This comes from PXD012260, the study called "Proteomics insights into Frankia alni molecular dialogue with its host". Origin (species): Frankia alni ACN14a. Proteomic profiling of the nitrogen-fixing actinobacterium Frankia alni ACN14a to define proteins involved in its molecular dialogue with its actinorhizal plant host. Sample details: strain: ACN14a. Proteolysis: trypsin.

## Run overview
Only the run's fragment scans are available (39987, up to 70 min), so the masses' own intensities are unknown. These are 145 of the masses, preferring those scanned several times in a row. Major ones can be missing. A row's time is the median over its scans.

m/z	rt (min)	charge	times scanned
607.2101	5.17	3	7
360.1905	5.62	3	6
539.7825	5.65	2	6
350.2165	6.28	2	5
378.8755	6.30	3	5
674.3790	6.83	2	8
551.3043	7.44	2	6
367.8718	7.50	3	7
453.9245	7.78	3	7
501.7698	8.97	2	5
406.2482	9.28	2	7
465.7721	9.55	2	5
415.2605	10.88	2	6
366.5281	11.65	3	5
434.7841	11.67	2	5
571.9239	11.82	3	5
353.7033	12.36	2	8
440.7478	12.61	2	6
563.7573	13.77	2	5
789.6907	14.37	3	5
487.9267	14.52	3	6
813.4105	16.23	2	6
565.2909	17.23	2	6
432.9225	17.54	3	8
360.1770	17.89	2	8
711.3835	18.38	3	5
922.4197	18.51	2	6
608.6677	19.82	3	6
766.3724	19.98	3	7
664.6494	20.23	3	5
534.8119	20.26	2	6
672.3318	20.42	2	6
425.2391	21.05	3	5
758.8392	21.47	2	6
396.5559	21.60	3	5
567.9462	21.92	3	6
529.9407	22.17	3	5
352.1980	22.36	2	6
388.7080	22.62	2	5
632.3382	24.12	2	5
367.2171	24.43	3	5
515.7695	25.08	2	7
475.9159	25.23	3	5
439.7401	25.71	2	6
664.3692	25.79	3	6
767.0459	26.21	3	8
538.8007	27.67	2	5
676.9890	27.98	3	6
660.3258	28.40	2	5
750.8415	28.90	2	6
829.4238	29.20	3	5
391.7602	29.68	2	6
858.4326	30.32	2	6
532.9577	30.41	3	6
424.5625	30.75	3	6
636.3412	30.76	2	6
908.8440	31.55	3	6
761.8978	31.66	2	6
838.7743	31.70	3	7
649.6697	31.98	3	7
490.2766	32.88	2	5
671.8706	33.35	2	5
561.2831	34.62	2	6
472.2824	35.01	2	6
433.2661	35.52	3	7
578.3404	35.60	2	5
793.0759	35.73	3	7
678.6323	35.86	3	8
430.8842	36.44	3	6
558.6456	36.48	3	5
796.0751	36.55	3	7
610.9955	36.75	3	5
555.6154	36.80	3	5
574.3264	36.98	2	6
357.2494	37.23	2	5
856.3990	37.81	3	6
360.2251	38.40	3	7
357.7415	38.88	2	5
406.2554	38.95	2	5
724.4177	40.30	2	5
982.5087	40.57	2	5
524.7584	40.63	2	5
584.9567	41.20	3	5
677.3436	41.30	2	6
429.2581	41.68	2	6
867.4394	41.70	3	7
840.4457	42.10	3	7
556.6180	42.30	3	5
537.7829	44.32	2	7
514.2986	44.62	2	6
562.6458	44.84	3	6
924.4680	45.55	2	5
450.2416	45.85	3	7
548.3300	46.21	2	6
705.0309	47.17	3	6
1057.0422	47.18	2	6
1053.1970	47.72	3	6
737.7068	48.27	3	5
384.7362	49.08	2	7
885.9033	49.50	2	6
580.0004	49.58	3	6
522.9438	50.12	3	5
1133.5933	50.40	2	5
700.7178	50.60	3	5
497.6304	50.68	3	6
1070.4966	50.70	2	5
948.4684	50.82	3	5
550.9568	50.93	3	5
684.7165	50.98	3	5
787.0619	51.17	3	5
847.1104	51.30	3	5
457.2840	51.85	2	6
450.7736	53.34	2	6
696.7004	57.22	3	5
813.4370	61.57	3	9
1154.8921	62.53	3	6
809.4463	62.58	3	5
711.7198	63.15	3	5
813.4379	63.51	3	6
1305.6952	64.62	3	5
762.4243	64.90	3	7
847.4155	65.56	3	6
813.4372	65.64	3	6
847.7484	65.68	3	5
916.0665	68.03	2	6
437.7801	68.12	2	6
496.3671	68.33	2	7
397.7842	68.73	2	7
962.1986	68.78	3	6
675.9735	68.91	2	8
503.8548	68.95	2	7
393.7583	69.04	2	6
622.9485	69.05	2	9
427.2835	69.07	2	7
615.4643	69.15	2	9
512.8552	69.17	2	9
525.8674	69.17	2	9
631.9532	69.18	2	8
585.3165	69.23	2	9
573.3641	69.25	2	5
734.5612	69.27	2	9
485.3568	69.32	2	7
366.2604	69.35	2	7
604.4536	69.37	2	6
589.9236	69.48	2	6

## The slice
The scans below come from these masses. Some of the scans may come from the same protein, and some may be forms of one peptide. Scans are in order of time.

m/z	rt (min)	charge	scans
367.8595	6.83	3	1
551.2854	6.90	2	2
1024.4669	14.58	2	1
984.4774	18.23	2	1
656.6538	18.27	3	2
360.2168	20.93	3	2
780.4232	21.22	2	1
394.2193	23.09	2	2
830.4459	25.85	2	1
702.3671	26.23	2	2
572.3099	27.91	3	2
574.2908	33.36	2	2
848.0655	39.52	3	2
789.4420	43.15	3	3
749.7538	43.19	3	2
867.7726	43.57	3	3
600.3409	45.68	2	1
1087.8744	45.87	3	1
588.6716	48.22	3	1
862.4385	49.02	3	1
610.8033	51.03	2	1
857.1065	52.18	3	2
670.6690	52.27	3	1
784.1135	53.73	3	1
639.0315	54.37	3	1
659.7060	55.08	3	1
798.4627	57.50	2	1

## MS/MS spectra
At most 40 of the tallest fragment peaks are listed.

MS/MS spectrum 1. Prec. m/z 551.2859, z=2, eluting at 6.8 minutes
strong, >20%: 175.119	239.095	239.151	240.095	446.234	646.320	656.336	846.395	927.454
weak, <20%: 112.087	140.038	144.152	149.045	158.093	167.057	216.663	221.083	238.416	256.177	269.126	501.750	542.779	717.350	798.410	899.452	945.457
Best candidate: VREAAEAAER 99%
From: Pyruvate kinase (pykA, Q0RH54)
Annotated peaks: 175.119 y(1); 446.234 y(4); 646.320 y(6); 717.350 y(7); 846.395 y(8); 501.750 y(9)++; 256.177 b(2); 656.336 b(6); 798.410 b(8); 927.454 b(9); 158.093 y(1)-NH3; 239.151 b(2)-NH3; 899.452 a(9); 542.779 p-NH3++; 112.087 immonium R-NH3

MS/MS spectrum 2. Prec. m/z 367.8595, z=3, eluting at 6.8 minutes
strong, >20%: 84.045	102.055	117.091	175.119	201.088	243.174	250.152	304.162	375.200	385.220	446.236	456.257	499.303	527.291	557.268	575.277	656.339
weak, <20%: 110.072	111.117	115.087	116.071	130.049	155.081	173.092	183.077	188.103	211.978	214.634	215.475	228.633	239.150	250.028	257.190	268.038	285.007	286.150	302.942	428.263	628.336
Same neutral mass as scan 1, in a different charge state and at about the same time. Shared peaks include that scan's b(6), y(1) and y(4).
Best candidate: VREAAEAAER 99%
From: Pyruvate kinase (pykA, Q0RH54)
Annotated peaks: 175.119 y(1); 304.162 y(2); 375.200 y(3); 188.103 y(3)++; 446.236 y(4); 575.277 y(5); 385.220 b(3); 456.257 b(4); 228.633 b(4)++; 527.291 b(5); 656.339 b(6); 286.150 y(2)-H2O; 557.268 y(5)-H2O; 239.150 b(2)-NH3; 428.263 a(4); 173.092 internal EA-CO; 183.077 internal EA-H2O; 201.088 internal EA; 84.045 immonium E-H2O; 102.055 immonium E

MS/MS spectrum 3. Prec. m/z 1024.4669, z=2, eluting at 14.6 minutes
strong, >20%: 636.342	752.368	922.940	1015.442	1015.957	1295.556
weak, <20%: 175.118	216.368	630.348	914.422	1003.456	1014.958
Best candidate: no confident match

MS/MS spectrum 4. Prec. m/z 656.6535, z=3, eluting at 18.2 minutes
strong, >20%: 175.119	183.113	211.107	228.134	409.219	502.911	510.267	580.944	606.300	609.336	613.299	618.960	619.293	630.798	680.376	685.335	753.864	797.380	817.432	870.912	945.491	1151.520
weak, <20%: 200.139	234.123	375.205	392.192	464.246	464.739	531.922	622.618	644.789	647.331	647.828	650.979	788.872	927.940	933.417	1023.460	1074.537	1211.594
Best candidate: LNFSHGTHEQHAVTYAR 99%
From: Pyruvate kinase (pykA, Q0RH54)
Annotated peaks: 175.119 y(1); 409.219 y(3); 510.267 y(4); 609.336 y(5); 680.376 y(6); 817.432 y(7); 945.491 y(8); 1074.537 y(9); 1211.594 y(10); 606.300 y(10)++; 685.335 y(12)++; 753.864 y(13)++; 797.380 y(14)++; 531.922 y(14)+++; 870.912 y(15)++; 580.944 y(15)+++; 927.940 y(16)++; 618.960 y(16)+++; 228.134 b(2); 375.205 b(3); 1023.460 b(9); 1151.520 b(10); 644.789 b(11)++; 392.192 y(3)-NH3; 464.246 y(8)-H2O++; 464.739 y(8)-NH3++; 788.872 y(14)-NH3++; 211.107 b(2)-NH3; 200.139 a(2); 650.979 p-NH3+++; 619.293 y(16)+++ iso1

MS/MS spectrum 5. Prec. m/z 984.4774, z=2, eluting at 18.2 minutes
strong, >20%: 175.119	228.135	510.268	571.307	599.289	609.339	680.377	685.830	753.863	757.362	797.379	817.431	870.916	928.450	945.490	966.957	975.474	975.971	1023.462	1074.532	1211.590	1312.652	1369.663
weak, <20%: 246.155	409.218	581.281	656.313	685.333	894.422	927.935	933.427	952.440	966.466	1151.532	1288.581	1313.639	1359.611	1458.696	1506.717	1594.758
The same neutral mass as scan 4, at another charge and at about the same time. The peaks in common include that scan's y(8), y(9), y(10), y(12)++, y(13)++, y(14)++, y(15)++ and y(16)++.
Best candidate: LNFSHGTHEQHAVTYAR 99%
From: Pyruvate kinase (pykA, Q0RH54)
Annotated peaks: 175.119 y(1); 246.155 y(2); 409.218 y(3); 510.268 y(4); 609.339 y(5); 680.377 y(6); 817.431 y(7); 945.490 y(8); 1074.532 y(9); 1211.590 y(10); 1312.652 y(11); 1369.663 y(12); 685.333 y(12)++; 1506.717 y(13); 753.863 y(13)++; 797.379 y(14)++; 870.916 y(15)++; 927.935 y(16)++; 228.135 b(2); 599.289 b(5); 656.313 b(6); 757.362 b(7); 894.422 b(8); 1023.462 b(9); 1151.532 b(10); 1288.581 b(11); 1359.611 b(12); 1458.696 b(13); 581.281 b(5)-H2O; 975.474 p-H2O++; 975.971 p-NH3++; 685.830 y(12)++ iso1

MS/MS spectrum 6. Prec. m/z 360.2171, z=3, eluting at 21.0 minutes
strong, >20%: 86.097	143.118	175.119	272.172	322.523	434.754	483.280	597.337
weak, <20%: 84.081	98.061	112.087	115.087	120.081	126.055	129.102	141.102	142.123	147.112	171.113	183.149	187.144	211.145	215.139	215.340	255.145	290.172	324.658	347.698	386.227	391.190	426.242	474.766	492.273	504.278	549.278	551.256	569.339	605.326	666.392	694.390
Best candidate: IPPLRTEPR 99%
From: Pyruvate kinase (pykA, Q0RH54)
Annotated peaks: 175.119 y(1); 272.172 y(2); 386.227 y(6)++; 434.754 y(7)++; 290.172 y(7)+++; 483.280 y(8)++; 322.523 y(8)+++; 211.145 b(2); 255.145 y(2)-NH3; 426.242 y(7)-NH3++; 474.766 y(8)-NH3++; 183.149 a(2); 597.337 internal PLRTE; 694.390 internal PPLRTE; 86.097 immonium L/I; 112.087 immonium R-NH3

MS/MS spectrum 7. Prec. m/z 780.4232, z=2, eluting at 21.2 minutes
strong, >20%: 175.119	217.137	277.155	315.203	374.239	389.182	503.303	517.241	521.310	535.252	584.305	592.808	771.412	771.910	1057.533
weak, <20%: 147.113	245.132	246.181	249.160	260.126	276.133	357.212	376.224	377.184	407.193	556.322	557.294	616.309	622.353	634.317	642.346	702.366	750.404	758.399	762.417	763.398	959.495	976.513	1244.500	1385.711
Best candidate: YLVAHTLSGDTARR 90%
From: Pyruvate kinase (pykA, Q0RH54)
Annotated peaks: 175.119 y(1); 503.303 y(4); 976.513 y(9); 557.294 y(10)++; 592.808 y(11)++; 642.346 y(12)++; 277.155 b(2); 376.224 b(3); 1057.533 b(10); 1385.711 b(13); 959.495 y(9)-NH3; 584.305 y(11)-NH3++; 249.160 a(2); 771.412 p-H2O++; 771.910 p-NH3++

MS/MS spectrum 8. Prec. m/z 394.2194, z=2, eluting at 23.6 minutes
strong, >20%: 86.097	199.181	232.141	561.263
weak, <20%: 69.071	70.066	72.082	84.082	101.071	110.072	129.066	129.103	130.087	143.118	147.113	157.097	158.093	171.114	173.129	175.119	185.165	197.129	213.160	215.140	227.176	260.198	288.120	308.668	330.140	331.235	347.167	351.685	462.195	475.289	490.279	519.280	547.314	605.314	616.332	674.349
Best candidate: ILVDDGR 99%
From: Pyruvate kinase (pykA, Q0RH54)
Annotated peaks: 175.119 y(1); 232.141 y(2); 347.167 y(3); 462.195 y(4); 561.263 y(5); 674.349 y(6); 227.176 b(2); 158.093 y(1)-NH3; 330.140 y(3)-NH3; 199.181 a(2); 185.165 internal LV-CO; 213.160 internal LV; 72.082 immonium V; 86.097 immonium L/I

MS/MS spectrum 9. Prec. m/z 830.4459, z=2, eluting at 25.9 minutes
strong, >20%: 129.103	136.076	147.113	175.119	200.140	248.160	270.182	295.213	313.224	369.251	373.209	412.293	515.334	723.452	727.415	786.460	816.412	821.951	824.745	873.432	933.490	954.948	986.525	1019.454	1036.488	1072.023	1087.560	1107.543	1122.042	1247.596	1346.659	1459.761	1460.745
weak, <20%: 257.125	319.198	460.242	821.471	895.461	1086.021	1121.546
Best candidate: AKIVC(cam)TLGPATSSPEK at M+1 99%
From: Pyruvate kinase (pykA, Q0RH54)
Annotated peaks: 147.113 y(1); 373.209 y(3); 460.242 y(4); 816.412 y(8); 873.432 y(9); 986.525 y(10); 1087.560 y(11); 1247.596 y(12); 1346.659 y(13); 1459.761 y(14); 200.140 b(2); 313.224 b(3); 412.293 b(4); 786.460 b(7); 129.103 y(1)-H2O; 295.213 b(3)-H2O

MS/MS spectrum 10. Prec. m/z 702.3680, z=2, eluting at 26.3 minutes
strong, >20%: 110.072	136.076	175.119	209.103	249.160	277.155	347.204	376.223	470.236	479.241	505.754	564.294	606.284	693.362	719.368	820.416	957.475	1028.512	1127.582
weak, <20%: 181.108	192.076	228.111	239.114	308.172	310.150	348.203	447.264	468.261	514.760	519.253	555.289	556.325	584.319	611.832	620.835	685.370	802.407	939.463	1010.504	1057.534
Against scan 7, this peptide measures about 156.11 Da lighter. The peaks in common include scan 7's b(2), b(3), b(10) and y(1). Moved by the same mass, divided by the ion's charge: that scan's y(9) to 820.416 (y(8) here), y(10)++ to 479.241 (y(9)++ here), y(11)++ to 514.760 (y(10)++ here), y(12)++ to 564.294 (y(11)++ here).
Best candidate: YLVAHTLSGDTAR 99%
From: Pyruvate kinase (pykA, Q0RH54)
Annotated peaks: 175.119 y(1); 347.204 y(3); 519.253 y(5); 606.284 y(6); 719.368 y(7); 820.416 y(8); 957.475 y(9); 479.241 y(9)++; 1028.512 y(10); 514.760 y(10)++; 1127.582 y(11); 564.294 y(11)++; 620.835 y(12)++; 277.155 b(2); 376.223 b(3); 447.264 b(4); 584.319 b(5); 685.370 b(6); 1057.534 b(10); 802.407 y(8)-H2O; 939.463 y(9)-H2O; 470.236 y(9)-H2O++; 1010.504 y(10)-H2O; 505.754 y(10)-H2O++; 555.289 y(11)-H2O++; 611.832 y(12)-H2O++; 249.160 a(2); 556.325 a(5); 693.362 p-H2O++; 181.108 internal AH-CO; 209.103 internal AH; 239.114 internal HT; 308.172 internal VAH; 310.150 internal AHT; 110.072 immonium H; 136.076 immonium Y

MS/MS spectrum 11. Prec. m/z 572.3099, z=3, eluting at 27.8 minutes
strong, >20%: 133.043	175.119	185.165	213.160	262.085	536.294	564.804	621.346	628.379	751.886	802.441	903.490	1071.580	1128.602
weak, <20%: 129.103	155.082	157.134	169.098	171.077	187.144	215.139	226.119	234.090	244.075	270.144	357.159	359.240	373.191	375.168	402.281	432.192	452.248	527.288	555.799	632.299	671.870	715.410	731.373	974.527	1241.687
Best candidate: IVC(cam)TLGPATSSPEKVR 99%
From: Pyruvate kinase (pykA, Q0RH54)
Annotated peaks: 175.119 y(1); 402.281 y(3); 628.379 y(5); 715.410 y(6); 802.441 y(7); 903.490 y(8); 452.248 y(8)++; 974.527 y(9); 1071.580 y(10); 536.294 y(10)++; 1128.602 y(11); 564.804 y(11)++; 1241.687 y(12); 621.346 y(12)++; 671.870 y(13)++; 751.886 y(14)++; 213.160 b(2); 373.191 b(3); 527.288 y(10)-H2O++; 555.799 y(11)-H2O++; 185.165 a(2); 155.082 internal GP; 169.098 internal PA; 187.144 internal TL-CO; 215.139 internal TL; 226.119 internal GPA; 234.090 internal C(cam)T-CO; 244.075 internal C(cam)T-H2O; 262.085 internal C(cam)T; 270.144 internal PAT; 357.159 internal C(cam)TL-H2O; 375.168 internal C(cam)TL; 432.192 internal C(cam)TLG; 133.043 immonium C(cam)

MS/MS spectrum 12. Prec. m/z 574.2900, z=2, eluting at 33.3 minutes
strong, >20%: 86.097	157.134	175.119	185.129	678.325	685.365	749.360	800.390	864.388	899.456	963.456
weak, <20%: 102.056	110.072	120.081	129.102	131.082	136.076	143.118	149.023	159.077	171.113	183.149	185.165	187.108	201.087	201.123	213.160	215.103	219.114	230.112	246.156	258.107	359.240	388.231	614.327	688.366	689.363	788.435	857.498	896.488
Best candidate: ALVDAGM(ox)DIAR 99%
From: Pyruvate kinase (pykA, Q0RH54)
Annotated peaks: 175.119 y(1); 246.156 y(2); 359.240 y(3); 678.325 y(6); 749.360 y(7); 864.388 y(8); 963.456 y(9); 185.129 b(2); 614.327 y(6)-CH4SO; 685.365 y(7)-CH4SO; 800.390 y(8)-CH4SO; 899.456 y(9)-CH4SO; 157.134 a(2); 185.165 internal LV-CO; 187.108 internal VD-CO; 213.160 internal LV; 215.103 internal VD; 86.097 immonium L/I

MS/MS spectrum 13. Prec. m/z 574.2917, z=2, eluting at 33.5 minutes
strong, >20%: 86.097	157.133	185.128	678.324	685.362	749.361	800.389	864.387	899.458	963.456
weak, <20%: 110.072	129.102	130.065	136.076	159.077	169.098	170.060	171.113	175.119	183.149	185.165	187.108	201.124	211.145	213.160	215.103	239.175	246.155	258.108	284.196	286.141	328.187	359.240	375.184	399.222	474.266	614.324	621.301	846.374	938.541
Same precursor as scan 12 and at about the same time. Shared peaks include that scan's b(2), y(1), y(2), y(3), y(6), y(7), y(8) and y(9).
Best candidate: ALVDAGM(ox)DIAR 99%
From: Pyruvate kinase (pykA, Q0RH54)
Annotated peaks: 175.119 y(1); 246.155 y(2); 359.240 y(3); 474.266 y(4); 621.301 y(5); 678.324 y(6); 749.361 y(7); 375.184 y(7)++; 864.387 y(8); 963.456 y(9); 185.128 b(2); 284.196 b(3); 399.222 b(4); 614.324 y(6)-CH4SO; 685.362 y(7)-CH4SO; 800.389 y(8)-CH4SO; 846.374 y(8)-H2O; 899.458 y(9)-CH4SO; 157.133 a(2); 185.165 internal LV-CO; 187.108 internal VD-CO; 213.160 internal LV; 215.103 internal VD; 286.141 internal VDA; 328.187 internal LVD; 86.097 immonium L/I

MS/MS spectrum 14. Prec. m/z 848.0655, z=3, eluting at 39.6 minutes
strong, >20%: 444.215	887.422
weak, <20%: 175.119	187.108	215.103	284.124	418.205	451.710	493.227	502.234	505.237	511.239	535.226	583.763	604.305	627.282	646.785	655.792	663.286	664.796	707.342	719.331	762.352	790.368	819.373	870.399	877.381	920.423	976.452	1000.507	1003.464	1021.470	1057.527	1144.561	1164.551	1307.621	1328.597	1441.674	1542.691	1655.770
Best candidate: DVPGDQHQVGTTYSGLPADVSAGDR 99%
From: Pyruvate kinase (pykA, Q0RH54)
Annotated peaks: 175.119 y(1); 418.205 y(4); 505.237 y(5); 604.305 y(6); 719.331 y(7); 790.368 y(8); 887.422 y(9); 444.215 y(9)++; 1000.507 y(10); 1057.527 y(11); 1144.561 y(12); 1307.621 y(13); 1164.551 y(23)++; 215.103 b(2); 877.381 b(8); 976.452 b(9); 1542.691 b(15); 1655.770 b(16); 870.399 y(9)-NH3; 187.108 a(2); 284.124 internal PAD; 535.226 internal PGDQH; 663.286 internal PGDQHQ

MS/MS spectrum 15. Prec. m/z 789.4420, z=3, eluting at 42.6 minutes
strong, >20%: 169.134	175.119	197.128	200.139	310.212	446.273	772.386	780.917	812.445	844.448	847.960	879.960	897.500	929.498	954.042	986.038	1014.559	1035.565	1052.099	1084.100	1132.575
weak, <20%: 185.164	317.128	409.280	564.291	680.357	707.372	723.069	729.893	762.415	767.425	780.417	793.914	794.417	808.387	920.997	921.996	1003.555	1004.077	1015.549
Best candidate: AKPVIVATQVLESM(ox)VSAPRPTR 90%
From: Pyruvate kinase (pykA, Q0RH54)
Annotated peaks: 175.119 y(1); 680.357 y(12)++; 729.893 y(13)++; 793.914 y(14)++; 844.448 y(15)++; 879.960 y(16)++; 929.498 y(17)++; 986.038 y(18)++; 1035.565 y(19)++; 1084.100 y(20)++; 723.069 y(20)+++; 200.139 b(2); 812.445 y(15)-CH4SO++; 847.960 y(16)-CH4SO++; 897.500 y(17)-CH4SO++; 954.042 y(18)-CH4SO++; 1052.099 y(20)-CH4SO++; 446.273 b(9)-NH3++; 169.134 internal PV-CO; 197.128 internal PV; 310.212 internal PVI; 409.280 internal PVIV; 794.417 y(14)++ iso1

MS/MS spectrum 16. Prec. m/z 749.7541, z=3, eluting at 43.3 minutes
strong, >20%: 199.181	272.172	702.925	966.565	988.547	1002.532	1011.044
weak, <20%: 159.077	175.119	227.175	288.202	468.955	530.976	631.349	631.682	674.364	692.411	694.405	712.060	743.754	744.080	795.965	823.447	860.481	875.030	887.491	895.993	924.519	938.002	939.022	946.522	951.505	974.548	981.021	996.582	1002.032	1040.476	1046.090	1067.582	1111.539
Relative to scan 6, the neutral mass is about 1168.61 Da heavier. Recurring here: scan 6's y(1) and y(2). Moved by the same mass, divided by the ion's charge: that scan's y(8)++ to 1067.582 (y(19)++ here), y(8)+++ to 712.060 (y(19)+++ here).
Best candidate: IIETAEADLGRIPPLRTEPR 90%
From: Pyruvate kinase (pykA, Q0RH54)
Annotated peaks: 175.119 y(1); 272.172 y(2); 702.925 y(12)++; 795.965 y(14)++; 860.481 y(15)++; 895.993 y(16)++; 946.522 y(17)++; 631.349 y(17)+++; 1011.044 y(18)++; 674.364 y(18)+++; 1067.582 y(19)++; 712.060 y(19)+++; 227.175 b(2); 988.547 b(18)++; 887.491 y(16)-NH3++; 938.002 y(17)-NH3++; 1002.032 y(18)-H2O++; 1002.532 y(18)-NH3++; 199.181 a(2); 743.754 p-H2O+++; 744.080 p-NH3+++; 631.682 y(17)+++ iso1

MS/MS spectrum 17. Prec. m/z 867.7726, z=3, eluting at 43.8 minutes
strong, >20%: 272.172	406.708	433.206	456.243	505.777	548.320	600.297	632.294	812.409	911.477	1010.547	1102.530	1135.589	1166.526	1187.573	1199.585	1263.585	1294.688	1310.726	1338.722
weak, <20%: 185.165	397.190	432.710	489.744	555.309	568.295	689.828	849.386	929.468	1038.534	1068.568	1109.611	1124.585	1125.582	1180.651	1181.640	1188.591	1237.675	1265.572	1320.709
Best candidate: C(cam)RPGELVVVVAGTPPGVAGM(ox)TNTM(ox)R 90%
From: Pyruvate kinase (pykA, Q0RH54)
Annotated peaks: 1166.526 y(11); 1263.585 y(12); 632.294 y(12)++; 812.409 b(7); 406.708 b(7)++; 911.477 b(8); 456.243 b(8)++; 1010.547 b(9); 505.777 b(9)++; 1109.611 b(10); 555.309 b(10)++; 1180.651 b(11); 1237.675 b(12); 1338.722 b(13); 849.386 y(8)-CH4SO; 1102.530 y(11)-CH4SO; 1199.585 y(12)-CH4SO; 600.297 y(12)-CH4SO++; 1320.709 b(13)-H2O; 1310.726 a(13)

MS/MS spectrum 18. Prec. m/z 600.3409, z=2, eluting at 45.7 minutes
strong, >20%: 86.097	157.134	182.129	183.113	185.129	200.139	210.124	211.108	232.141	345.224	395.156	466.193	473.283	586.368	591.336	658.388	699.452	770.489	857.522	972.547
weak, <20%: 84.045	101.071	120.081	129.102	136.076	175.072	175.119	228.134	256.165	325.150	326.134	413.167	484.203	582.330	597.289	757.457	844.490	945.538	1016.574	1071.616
Best candidate: QVDSALLQIGR 99%
From: Pyruvate kinase (pykA, Q0RH54)
Annotated peaks: 175.119 y(1); 232.141 y(2); 345.224 y(3); 473.283 y(4); 586.368 y(5); 699.452 y(6); 770.489 y(7); 857.522 y(8); 972.547 y(9); 1071.616 y(10); 228.134 b(2); 210.124 b(2)-H2O; 211.108 b(2)-NH3; 325.150 b(3)-H2O; 326.134 b(3)-NH3; 413.167 b(4)-NH3; 484.203 b(5)-NH3; 597.289 b(6)-NH3; 101.071 a(1); 200.139 a(2); 591.336 p-H2O++; 157.134 internal AL-CO; 185.129 internal AL; 84.045 immonium Q-NH3; 86.097 immonium L/I

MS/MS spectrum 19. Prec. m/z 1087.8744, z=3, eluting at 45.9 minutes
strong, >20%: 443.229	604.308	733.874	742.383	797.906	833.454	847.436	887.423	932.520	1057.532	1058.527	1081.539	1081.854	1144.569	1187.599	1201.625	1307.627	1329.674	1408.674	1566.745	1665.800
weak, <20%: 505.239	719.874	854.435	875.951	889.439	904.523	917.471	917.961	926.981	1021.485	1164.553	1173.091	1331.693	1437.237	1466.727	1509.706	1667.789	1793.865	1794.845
Best candidate: FTVTIRDVPGDQHQVGTTYSGLPADVSAGDR at M+2 99%
From: Pyruvate kinase (pykA, Q0RH54)
Annotated peaks: 505.239 y(5); 604.308 y(6); 887.423 y(9); 1057.532 y(11); 1144.569 y(12); 1307.627 y(13); 1408.674 y(14); 1509.706 y(15); 1566.745 y(16); 1665.800 y(17); 1793.865 y(18); 1164.553 y(23)++; 833.454 b(7); 932.520 b(8); 1201.625 b(11); 1329.674 b(12); 1466.727 b(13); 733.874 b(13)++; 797.906 b(14)++; 847.436 b(15)++; 875.951 b(16)++; 1058.527 b(19)++; 1021.485 y(20)-NH3++; 917.471 b(17)-H2O++; 917.961 b(17)-NH3++; 904.523 a(8); 1081.539 p-NH3+++

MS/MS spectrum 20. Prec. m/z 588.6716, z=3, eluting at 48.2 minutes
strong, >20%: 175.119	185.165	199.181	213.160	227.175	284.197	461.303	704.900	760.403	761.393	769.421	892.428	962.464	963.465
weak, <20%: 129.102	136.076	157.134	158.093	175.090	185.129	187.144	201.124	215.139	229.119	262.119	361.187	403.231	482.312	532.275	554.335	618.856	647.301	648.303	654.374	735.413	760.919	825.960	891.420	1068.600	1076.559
Compared with scan 16, this peptide measures about 483.25 Da lighter. Shared peaks include scan 16's b(2) and y(1). Shifted by that mass, divided by the ion's charge: that scan's y(12)++ to 461.303 (y(8)++ here), y(14)++ to 554.335 (y(10)++ here), y(15)++ to 618.856 (y(11)++ here), y(16)++ to 654.374 (y(12)++ here), y(17)++ to 704.900 (y(13)++ here).
Best candidate: IIETAEADLGRIPPLR 99%
From: Pyruvate kinase (pykA, Q0RH54)
Annotated peaks: 175.119 y(1); 482.312 y(4); 461.303 y(8)++; 554.335 y(10)++; 618.856 y(11)++; 654.374 y(12)++; 704.900 y(13)++; 769.421 y(14)++; 825.960 y(15)++; 227.175 b(2); 158.093 y(1)-NH3; 199.181 a(2); 201.124 internal DL-CO; 229.119 internal DL
Likely co-fragmented peptide: VLAMLDEVER (2+, m/z 587.81): 213.160 b(2); 284.197 b(3); 403.231 y(3); 532.275 y(4); 647.301 y(5); 891.420 y(7); 962.464 y(8)

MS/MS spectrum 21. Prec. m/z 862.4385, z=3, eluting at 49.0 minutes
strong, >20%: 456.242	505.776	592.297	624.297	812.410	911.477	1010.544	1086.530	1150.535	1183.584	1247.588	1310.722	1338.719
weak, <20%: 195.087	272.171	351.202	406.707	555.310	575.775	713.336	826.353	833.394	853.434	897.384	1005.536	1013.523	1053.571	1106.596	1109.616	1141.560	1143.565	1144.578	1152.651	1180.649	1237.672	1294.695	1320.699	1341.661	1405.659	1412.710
Compared with scan 17, the neutral mass is about 16.00 Da lighter. Shared peaks include that scan's b(8)++, b(9), b(9)++, b(10), b(10)++, b(11), b(12) and b(13). Moved by the same mass, divided by the ion's charge: scan 17's y(11) to 1150.535, y(12) to 1247.588, y(12)++ to 624.297.
Best candidate: C(cam)RPGELVVVVAGTPPGVAGM(ox)TNTMR 50% or C(cam)RPGELVVVVAGTPPGVAGMTNTM(ox)R 35%
From: Pyruvate kinase (pykA, Q0RH54)
Annotated peaks for the first candidate: 826.353 y(7); 897.384 y(8); 1150.535 y(11); 575.775 y(11)++; 1247.588 y(12); 624.297 y(12)++; 1405.659 y(14); 713.336 b(6); 812.410 b(7); 406.707 b(7)++; 911.477 b(8); 456.242 b(8)++; 1010.544 b(9); 505.776 b(9)++; 1109.616 b(10); 555.310 b(10)++; 1180.649 b(11); 1237.672 b(12); 1338.719 b(13); 833.394 y(8)-CH4SO; 1086.530 y(11)-CH4SO; 1183.584 y(12)-CH4SO; 592.297 y(12)-CH4SO++; 1341.661 y(14)-CH4SO; 1320.699 b(13)-H2O; 1152.651 a(11); 1310.722 a(13); 351.202 internal PPGV

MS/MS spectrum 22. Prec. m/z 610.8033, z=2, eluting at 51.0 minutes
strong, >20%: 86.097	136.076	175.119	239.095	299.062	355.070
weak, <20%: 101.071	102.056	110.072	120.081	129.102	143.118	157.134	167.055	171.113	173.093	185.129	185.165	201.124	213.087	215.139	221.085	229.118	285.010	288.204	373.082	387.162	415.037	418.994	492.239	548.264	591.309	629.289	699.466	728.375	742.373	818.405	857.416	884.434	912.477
Best candidate: QLRQM(ox)ANGMR 50% or QLRQMANGM(ox)R 5% or other 45%
From: Sec-independent protein translocase protein TatB (tatB, Q0RCW2), if the peptide is right
Annotated peaks for the first candidate: 175.119 y(1); 548.264 y(5); 101.071 a(1); 86.097 immonium L/I

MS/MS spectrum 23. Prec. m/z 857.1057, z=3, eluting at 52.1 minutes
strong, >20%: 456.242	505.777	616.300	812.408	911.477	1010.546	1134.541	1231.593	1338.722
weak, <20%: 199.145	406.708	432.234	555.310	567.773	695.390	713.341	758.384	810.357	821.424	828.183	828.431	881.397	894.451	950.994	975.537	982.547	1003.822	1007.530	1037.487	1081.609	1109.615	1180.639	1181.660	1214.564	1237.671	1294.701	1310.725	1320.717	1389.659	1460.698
Relative to scan 17, the neutral mass is about 32.00 Da lighter. Shared peaks include scan 17's b(8), b(8)++, b(9), b(9)++, b(10), b(10)++, b(12) and b(13). Shifted by that mass, divided by the ion's charge: scan 17's y(11) to 1134.541, y(12) to 1231.593, y(12)++ to 616.300.
Best candidate: C(cam)RPGELVVVVAGTPPGVAGMTNTMR 99%
From: Pyruvate kinase (pykA, Q0RH54)
Annotated peaks: 810.357 y(7); 881.397 y(8); 1037.487 y(10); 1134.541 y(11); 567.773 y(11)++; 1231.593 y(12); 616.300 y(12)++; 1389.659 y(14); 1460.698 y(15); 713.341 b(6); 812.408 b(7); 406.708 b(7)++; 911.477 b(8); 456.242 b(8)++; 1010.546 b(9); 505.777 b(9)++; 1109.615 b(10); 555.310 b(10)++; 1237.671 b(12); 1338.722 b(13); 1214.564 y(12)-NH3; 894.451 b(8)-NH3; 1320.717 b(13)-H2O; 982.547 a(9); 1310.725 a(13); 199.145 internal VV

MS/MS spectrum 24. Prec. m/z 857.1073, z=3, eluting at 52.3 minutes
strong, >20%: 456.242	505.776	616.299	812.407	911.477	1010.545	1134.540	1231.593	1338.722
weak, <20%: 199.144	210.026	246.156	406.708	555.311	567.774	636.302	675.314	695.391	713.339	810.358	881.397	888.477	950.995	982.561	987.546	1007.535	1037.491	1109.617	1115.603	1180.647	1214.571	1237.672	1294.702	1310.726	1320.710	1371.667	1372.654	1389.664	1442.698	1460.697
Same precursor as scan 23 and at about the same time. Shared peaks include that scan's y(8), y(10), y(11), y(11)++, y(12), y(12)++, y(14) and y(15).
Best candidate: C(cam)RPGELVVVVAGTPPGVAGMTNTMR 99%
From: Pyruvate kinase (pykA, Q0RH54)
Annotated peaks: 810.358 y(7); 881.397 y(8); 1037.491 y(10); 1134.540 y(11); 567.774 y(11)++; 1231.593 y(12); 616.299 y(12)++; 1389.664 y(14); 1460.697 y(15); 713.339 b(6); 812.407 b(7); 406.708 b(7)++; 911.477 b(8); 456.242 b(8)++; 1010.545 b(9); 505.776 b(9)++; 1109.617 b(10); 555.311 b(10)++; 1180.647 b(11); 1237.672 b(12); 1338.722 b(13); 1214.571 y(12)-NH3; 1442.698 y(15)-H2O; 1320.710 b(13)-H2O; 1310.726 a(13); 199.144 internal VV

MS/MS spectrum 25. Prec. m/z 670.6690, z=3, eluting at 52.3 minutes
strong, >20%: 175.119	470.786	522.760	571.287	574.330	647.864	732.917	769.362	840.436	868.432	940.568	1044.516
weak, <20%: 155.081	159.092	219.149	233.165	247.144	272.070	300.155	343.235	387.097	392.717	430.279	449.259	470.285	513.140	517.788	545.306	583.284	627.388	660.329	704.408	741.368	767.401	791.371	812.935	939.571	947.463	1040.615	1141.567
Best candidate: no peptide assigned

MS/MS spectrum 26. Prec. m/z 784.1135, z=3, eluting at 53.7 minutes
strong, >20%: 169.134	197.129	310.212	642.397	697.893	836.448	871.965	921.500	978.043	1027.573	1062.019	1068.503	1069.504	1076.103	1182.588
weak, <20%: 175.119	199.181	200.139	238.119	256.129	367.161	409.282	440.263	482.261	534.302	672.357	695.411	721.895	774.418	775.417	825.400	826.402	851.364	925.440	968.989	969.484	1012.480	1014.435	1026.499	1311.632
Relative to scan 15, the neutral mass is about 15.99 Da lighter. Recurring here: scan 15's b(2) and y(1). Moved by the same mass, divided by the ion's charge: that scan's y(12)++ to 672.357, y(13)++ to 721.895, y(15)++ to 836.448, y(16)++ to 871.965, y(17)++ to 921.500.
Best candidate: AKPVIVATQVLESMVSAPRPTR 90%
From: Pyruvate kinase (pykA, Q0RH54)
Annotated peaks: 175.119 y(1); 672.357 y(12)++; 721.895 y(13)++; 836.448 y(15)++; 871.965 y(16)++; 921.500 y(17)++; 978.043 y(18)++; 1027.573 y(19)++; 1076.103 y(20)++; 200.139 b(2); 169.134 internal PV-CO; 197.129 internal PV; 310.212 internal PVI; 409.282 internal PVIV
Likely co-fragmented peptide: GPTELGWDLDTYAK (2+, m/z 783.38): 256.129 b(3); 482.261 y(4); 825.400 y(7); 1068.503 y(9)

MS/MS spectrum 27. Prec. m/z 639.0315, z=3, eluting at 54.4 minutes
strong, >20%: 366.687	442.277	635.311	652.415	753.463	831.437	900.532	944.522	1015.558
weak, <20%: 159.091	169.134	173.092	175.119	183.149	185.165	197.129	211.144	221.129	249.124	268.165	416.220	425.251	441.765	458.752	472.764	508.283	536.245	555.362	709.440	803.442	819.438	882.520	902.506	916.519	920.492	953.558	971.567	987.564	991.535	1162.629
Best candidate: YRSEVPVLAFTPIPAVR 99%
From: Pyruvate kinase (pykA, Q0RH54)
Annotated peaks: 175.119 y(1); 442.277 y(4); 555.362 y(5); 652.415 y(6); 753.463 y(7); 900.532 y(8); 971.567 y(9); 536.245 b(4); 635.311 b(5); 366.687 b(6)++; 831.437 b(7); 416.220 b(7)++; 944.522 b(8); 472.764 b(8)++; 1015.558 b(9); 508.283 b(9)++; 1162.629 b(10); 425.251 y(4)-NH3; 882.520 y(8)-H2O; 441.765 y(8)-H2O++; 953.558 y(9)-H2O; 803.442 a(7); 987.564 a(9); 169.134 internal VP-CO; 183.149 internal PI-CO; 197.129 internal VP; 211.144 internal PI; 221.129 internal FT-CO; 249.124 internal FT; 268.165 internal PAV

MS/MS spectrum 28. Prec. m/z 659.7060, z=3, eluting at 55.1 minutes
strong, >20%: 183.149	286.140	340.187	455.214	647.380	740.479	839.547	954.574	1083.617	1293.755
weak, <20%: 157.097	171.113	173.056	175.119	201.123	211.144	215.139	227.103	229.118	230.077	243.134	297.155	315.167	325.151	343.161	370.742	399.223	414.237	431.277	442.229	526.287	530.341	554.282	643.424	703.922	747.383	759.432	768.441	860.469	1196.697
Best candidate: GDLGVELPLEDVPLVQKR 99%
From: Pyruvate kinase (pykA, Q0RH54)
Annotated peaks: 175.119 y(1); 431.277 y(3); 530.341 y(4); 643.424 y(5); 740.479 y(6); 370.742 y(6)++; 839.547 y(7); 954.574 y(8); 1083.617 y(9); 1196.697 y(10); 1293.755 y(11); 647.380 y(11)++; 703.922 y(12)++; 768.441 y(13)++; 173.056 b(2); 286.140 b(3); 343.161 b(4); 442.229 b(5); 759.432 y(13)-H2O++; 325.151 b(4)-H2O; 315.167 a(4); 414.237 a(5); 157.097 internal GV; 171.113 internal LG; 183.149 internal LP-CO; 201.123 internal DL-CO; 211.144 internal LP; 215.139 internal EL-CO; 229.118 internal DL; 243.134 internal EL; 340.187 internal ELP; 399.223 internal LGVE; 455.214 internal PLED; 554.282 internal PLEDV

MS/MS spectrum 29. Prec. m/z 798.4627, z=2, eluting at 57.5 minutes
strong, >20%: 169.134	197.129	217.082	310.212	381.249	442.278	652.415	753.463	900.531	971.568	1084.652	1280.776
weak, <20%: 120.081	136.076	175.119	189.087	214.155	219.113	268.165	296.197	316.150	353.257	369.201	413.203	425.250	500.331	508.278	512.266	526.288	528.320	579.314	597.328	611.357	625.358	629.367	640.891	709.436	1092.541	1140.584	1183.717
Compared with scan 27, the neutral mass is about 319.16 Da lighter. The peaks in common include that scan's y(1), y(4), y(6), y(7), y(8) and y(9). Shifted by that mass: that scan's b(4) to 217.082 (b(2) here), b(5) to 316.150 (b(3) here), b(8) to 625.358 (b(6) here).
Best candidate: SEVPVLAFTPIPAVR 99%
From: Pyruvate kinase (pykA, Q0RH54)
Annotated peaks: 175.119 y(1); 442.278 y(4); 652.415 y(6); 753.463 y(7); 900.531 y(8); 971.568 y(9); 1084.652 y(10); 1183.717 y(11); 1280.776 y(12); 640.891 y(12)++; 217.082 b(2); 316.150 b(3); 413.203 b(4); 625.358 b(6); 425.250 y(4)-NH3; 189.087 a(2); 169.134 internal VP-CO; 197.129 internal VP; 219.113 internal AF; 268.165 internal PAV; 296.197 internal VPV; 310.212 internal PVL; 381.249 internal PVLA; 528.320 internal PVLAF; 629.367 internal PVLAFT; 120.081 immonium F

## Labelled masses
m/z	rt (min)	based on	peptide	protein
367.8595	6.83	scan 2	VREAAEAAER	pykA
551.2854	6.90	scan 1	VREAAEAAER	pykA
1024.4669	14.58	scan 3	unlabelled	-
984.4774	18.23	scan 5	LNFSHGTHEQHAVTYAR	pykA
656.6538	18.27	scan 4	LNFSHGTHEQHAVTYAR	pykA
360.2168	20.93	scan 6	IPPLRTEPR	pykA
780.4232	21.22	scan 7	YLVAHTLSGDTARR	pykA
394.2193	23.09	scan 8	ILVDDGR	pykA
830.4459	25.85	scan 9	AKIVC(cam)TLGPATSSPEK at M+1	pykA
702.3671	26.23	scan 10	YLVAHTLSGDTAR	pykA
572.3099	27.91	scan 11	IVC(cam)TLGPATSSPEKVR	pykA
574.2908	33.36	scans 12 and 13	ALVDAGM(ox)DIAR	pykA
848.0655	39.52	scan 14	DVPGDQHQVGTTYSGLPADVSAGDR	pykA
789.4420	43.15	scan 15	AKPVIVATQVLESM(ox)VSAPRPTR	pykA
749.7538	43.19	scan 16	IIETAEADLGRIPPLRTEPR	pykA
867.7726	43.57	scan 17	C(cam)RPGELVVVVAGTPPGVAGM(ox)TNTM(ox)R	pykA
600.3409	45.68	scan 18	QVDSALLQIGR	pykA
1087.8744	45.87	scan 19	FTVTIRDVPGDQHQVGTTYSGLPADVSAGDR at M+2	pykA
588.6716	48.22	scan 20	IIETAEADLGRIPPLR	pykA
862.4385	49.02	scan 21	C(cam)RPGELVVVVAGTPPGVAGM(ox)TNTMR (site uncertain)	pykA
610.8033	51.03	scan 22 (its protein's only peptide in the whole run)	QLRQM(ox)ANGMR (only a guess)	tatB, if the peptide is right (rests on one peptide)
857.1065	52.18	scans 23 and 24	C(cam)RPGELVVVVAGTPPGVAGMTNTMR	pykA
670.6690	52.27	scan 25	unlabelled	-
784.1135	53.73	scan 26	AKPVIVATQVLESMVSAPRPTR	pykA
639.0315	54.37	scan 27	YRSEVPVLAFTPIPAVR	pykA
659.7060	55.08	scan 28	GDLGVELPLEDVPLVQKR	pykA
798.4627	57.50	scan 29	SEVPVLAFTPIPAVR	pykA

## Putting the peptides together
- Scans 1, 2, 4, 5, 6, 7, 8, 9, 10, 11, 12, 13, 14, 15, 16, 17, 18, 19, 20, 21, 23, 24, 26, 27, 28 and 29: 19 peptides of Pyruvate kinase (pykA, Q0RH54). These scans cover residues 7-62, 93-130, 245-262, 271-292, 331-350, 371-384, 388-404 and 430-465 of its 473 residues.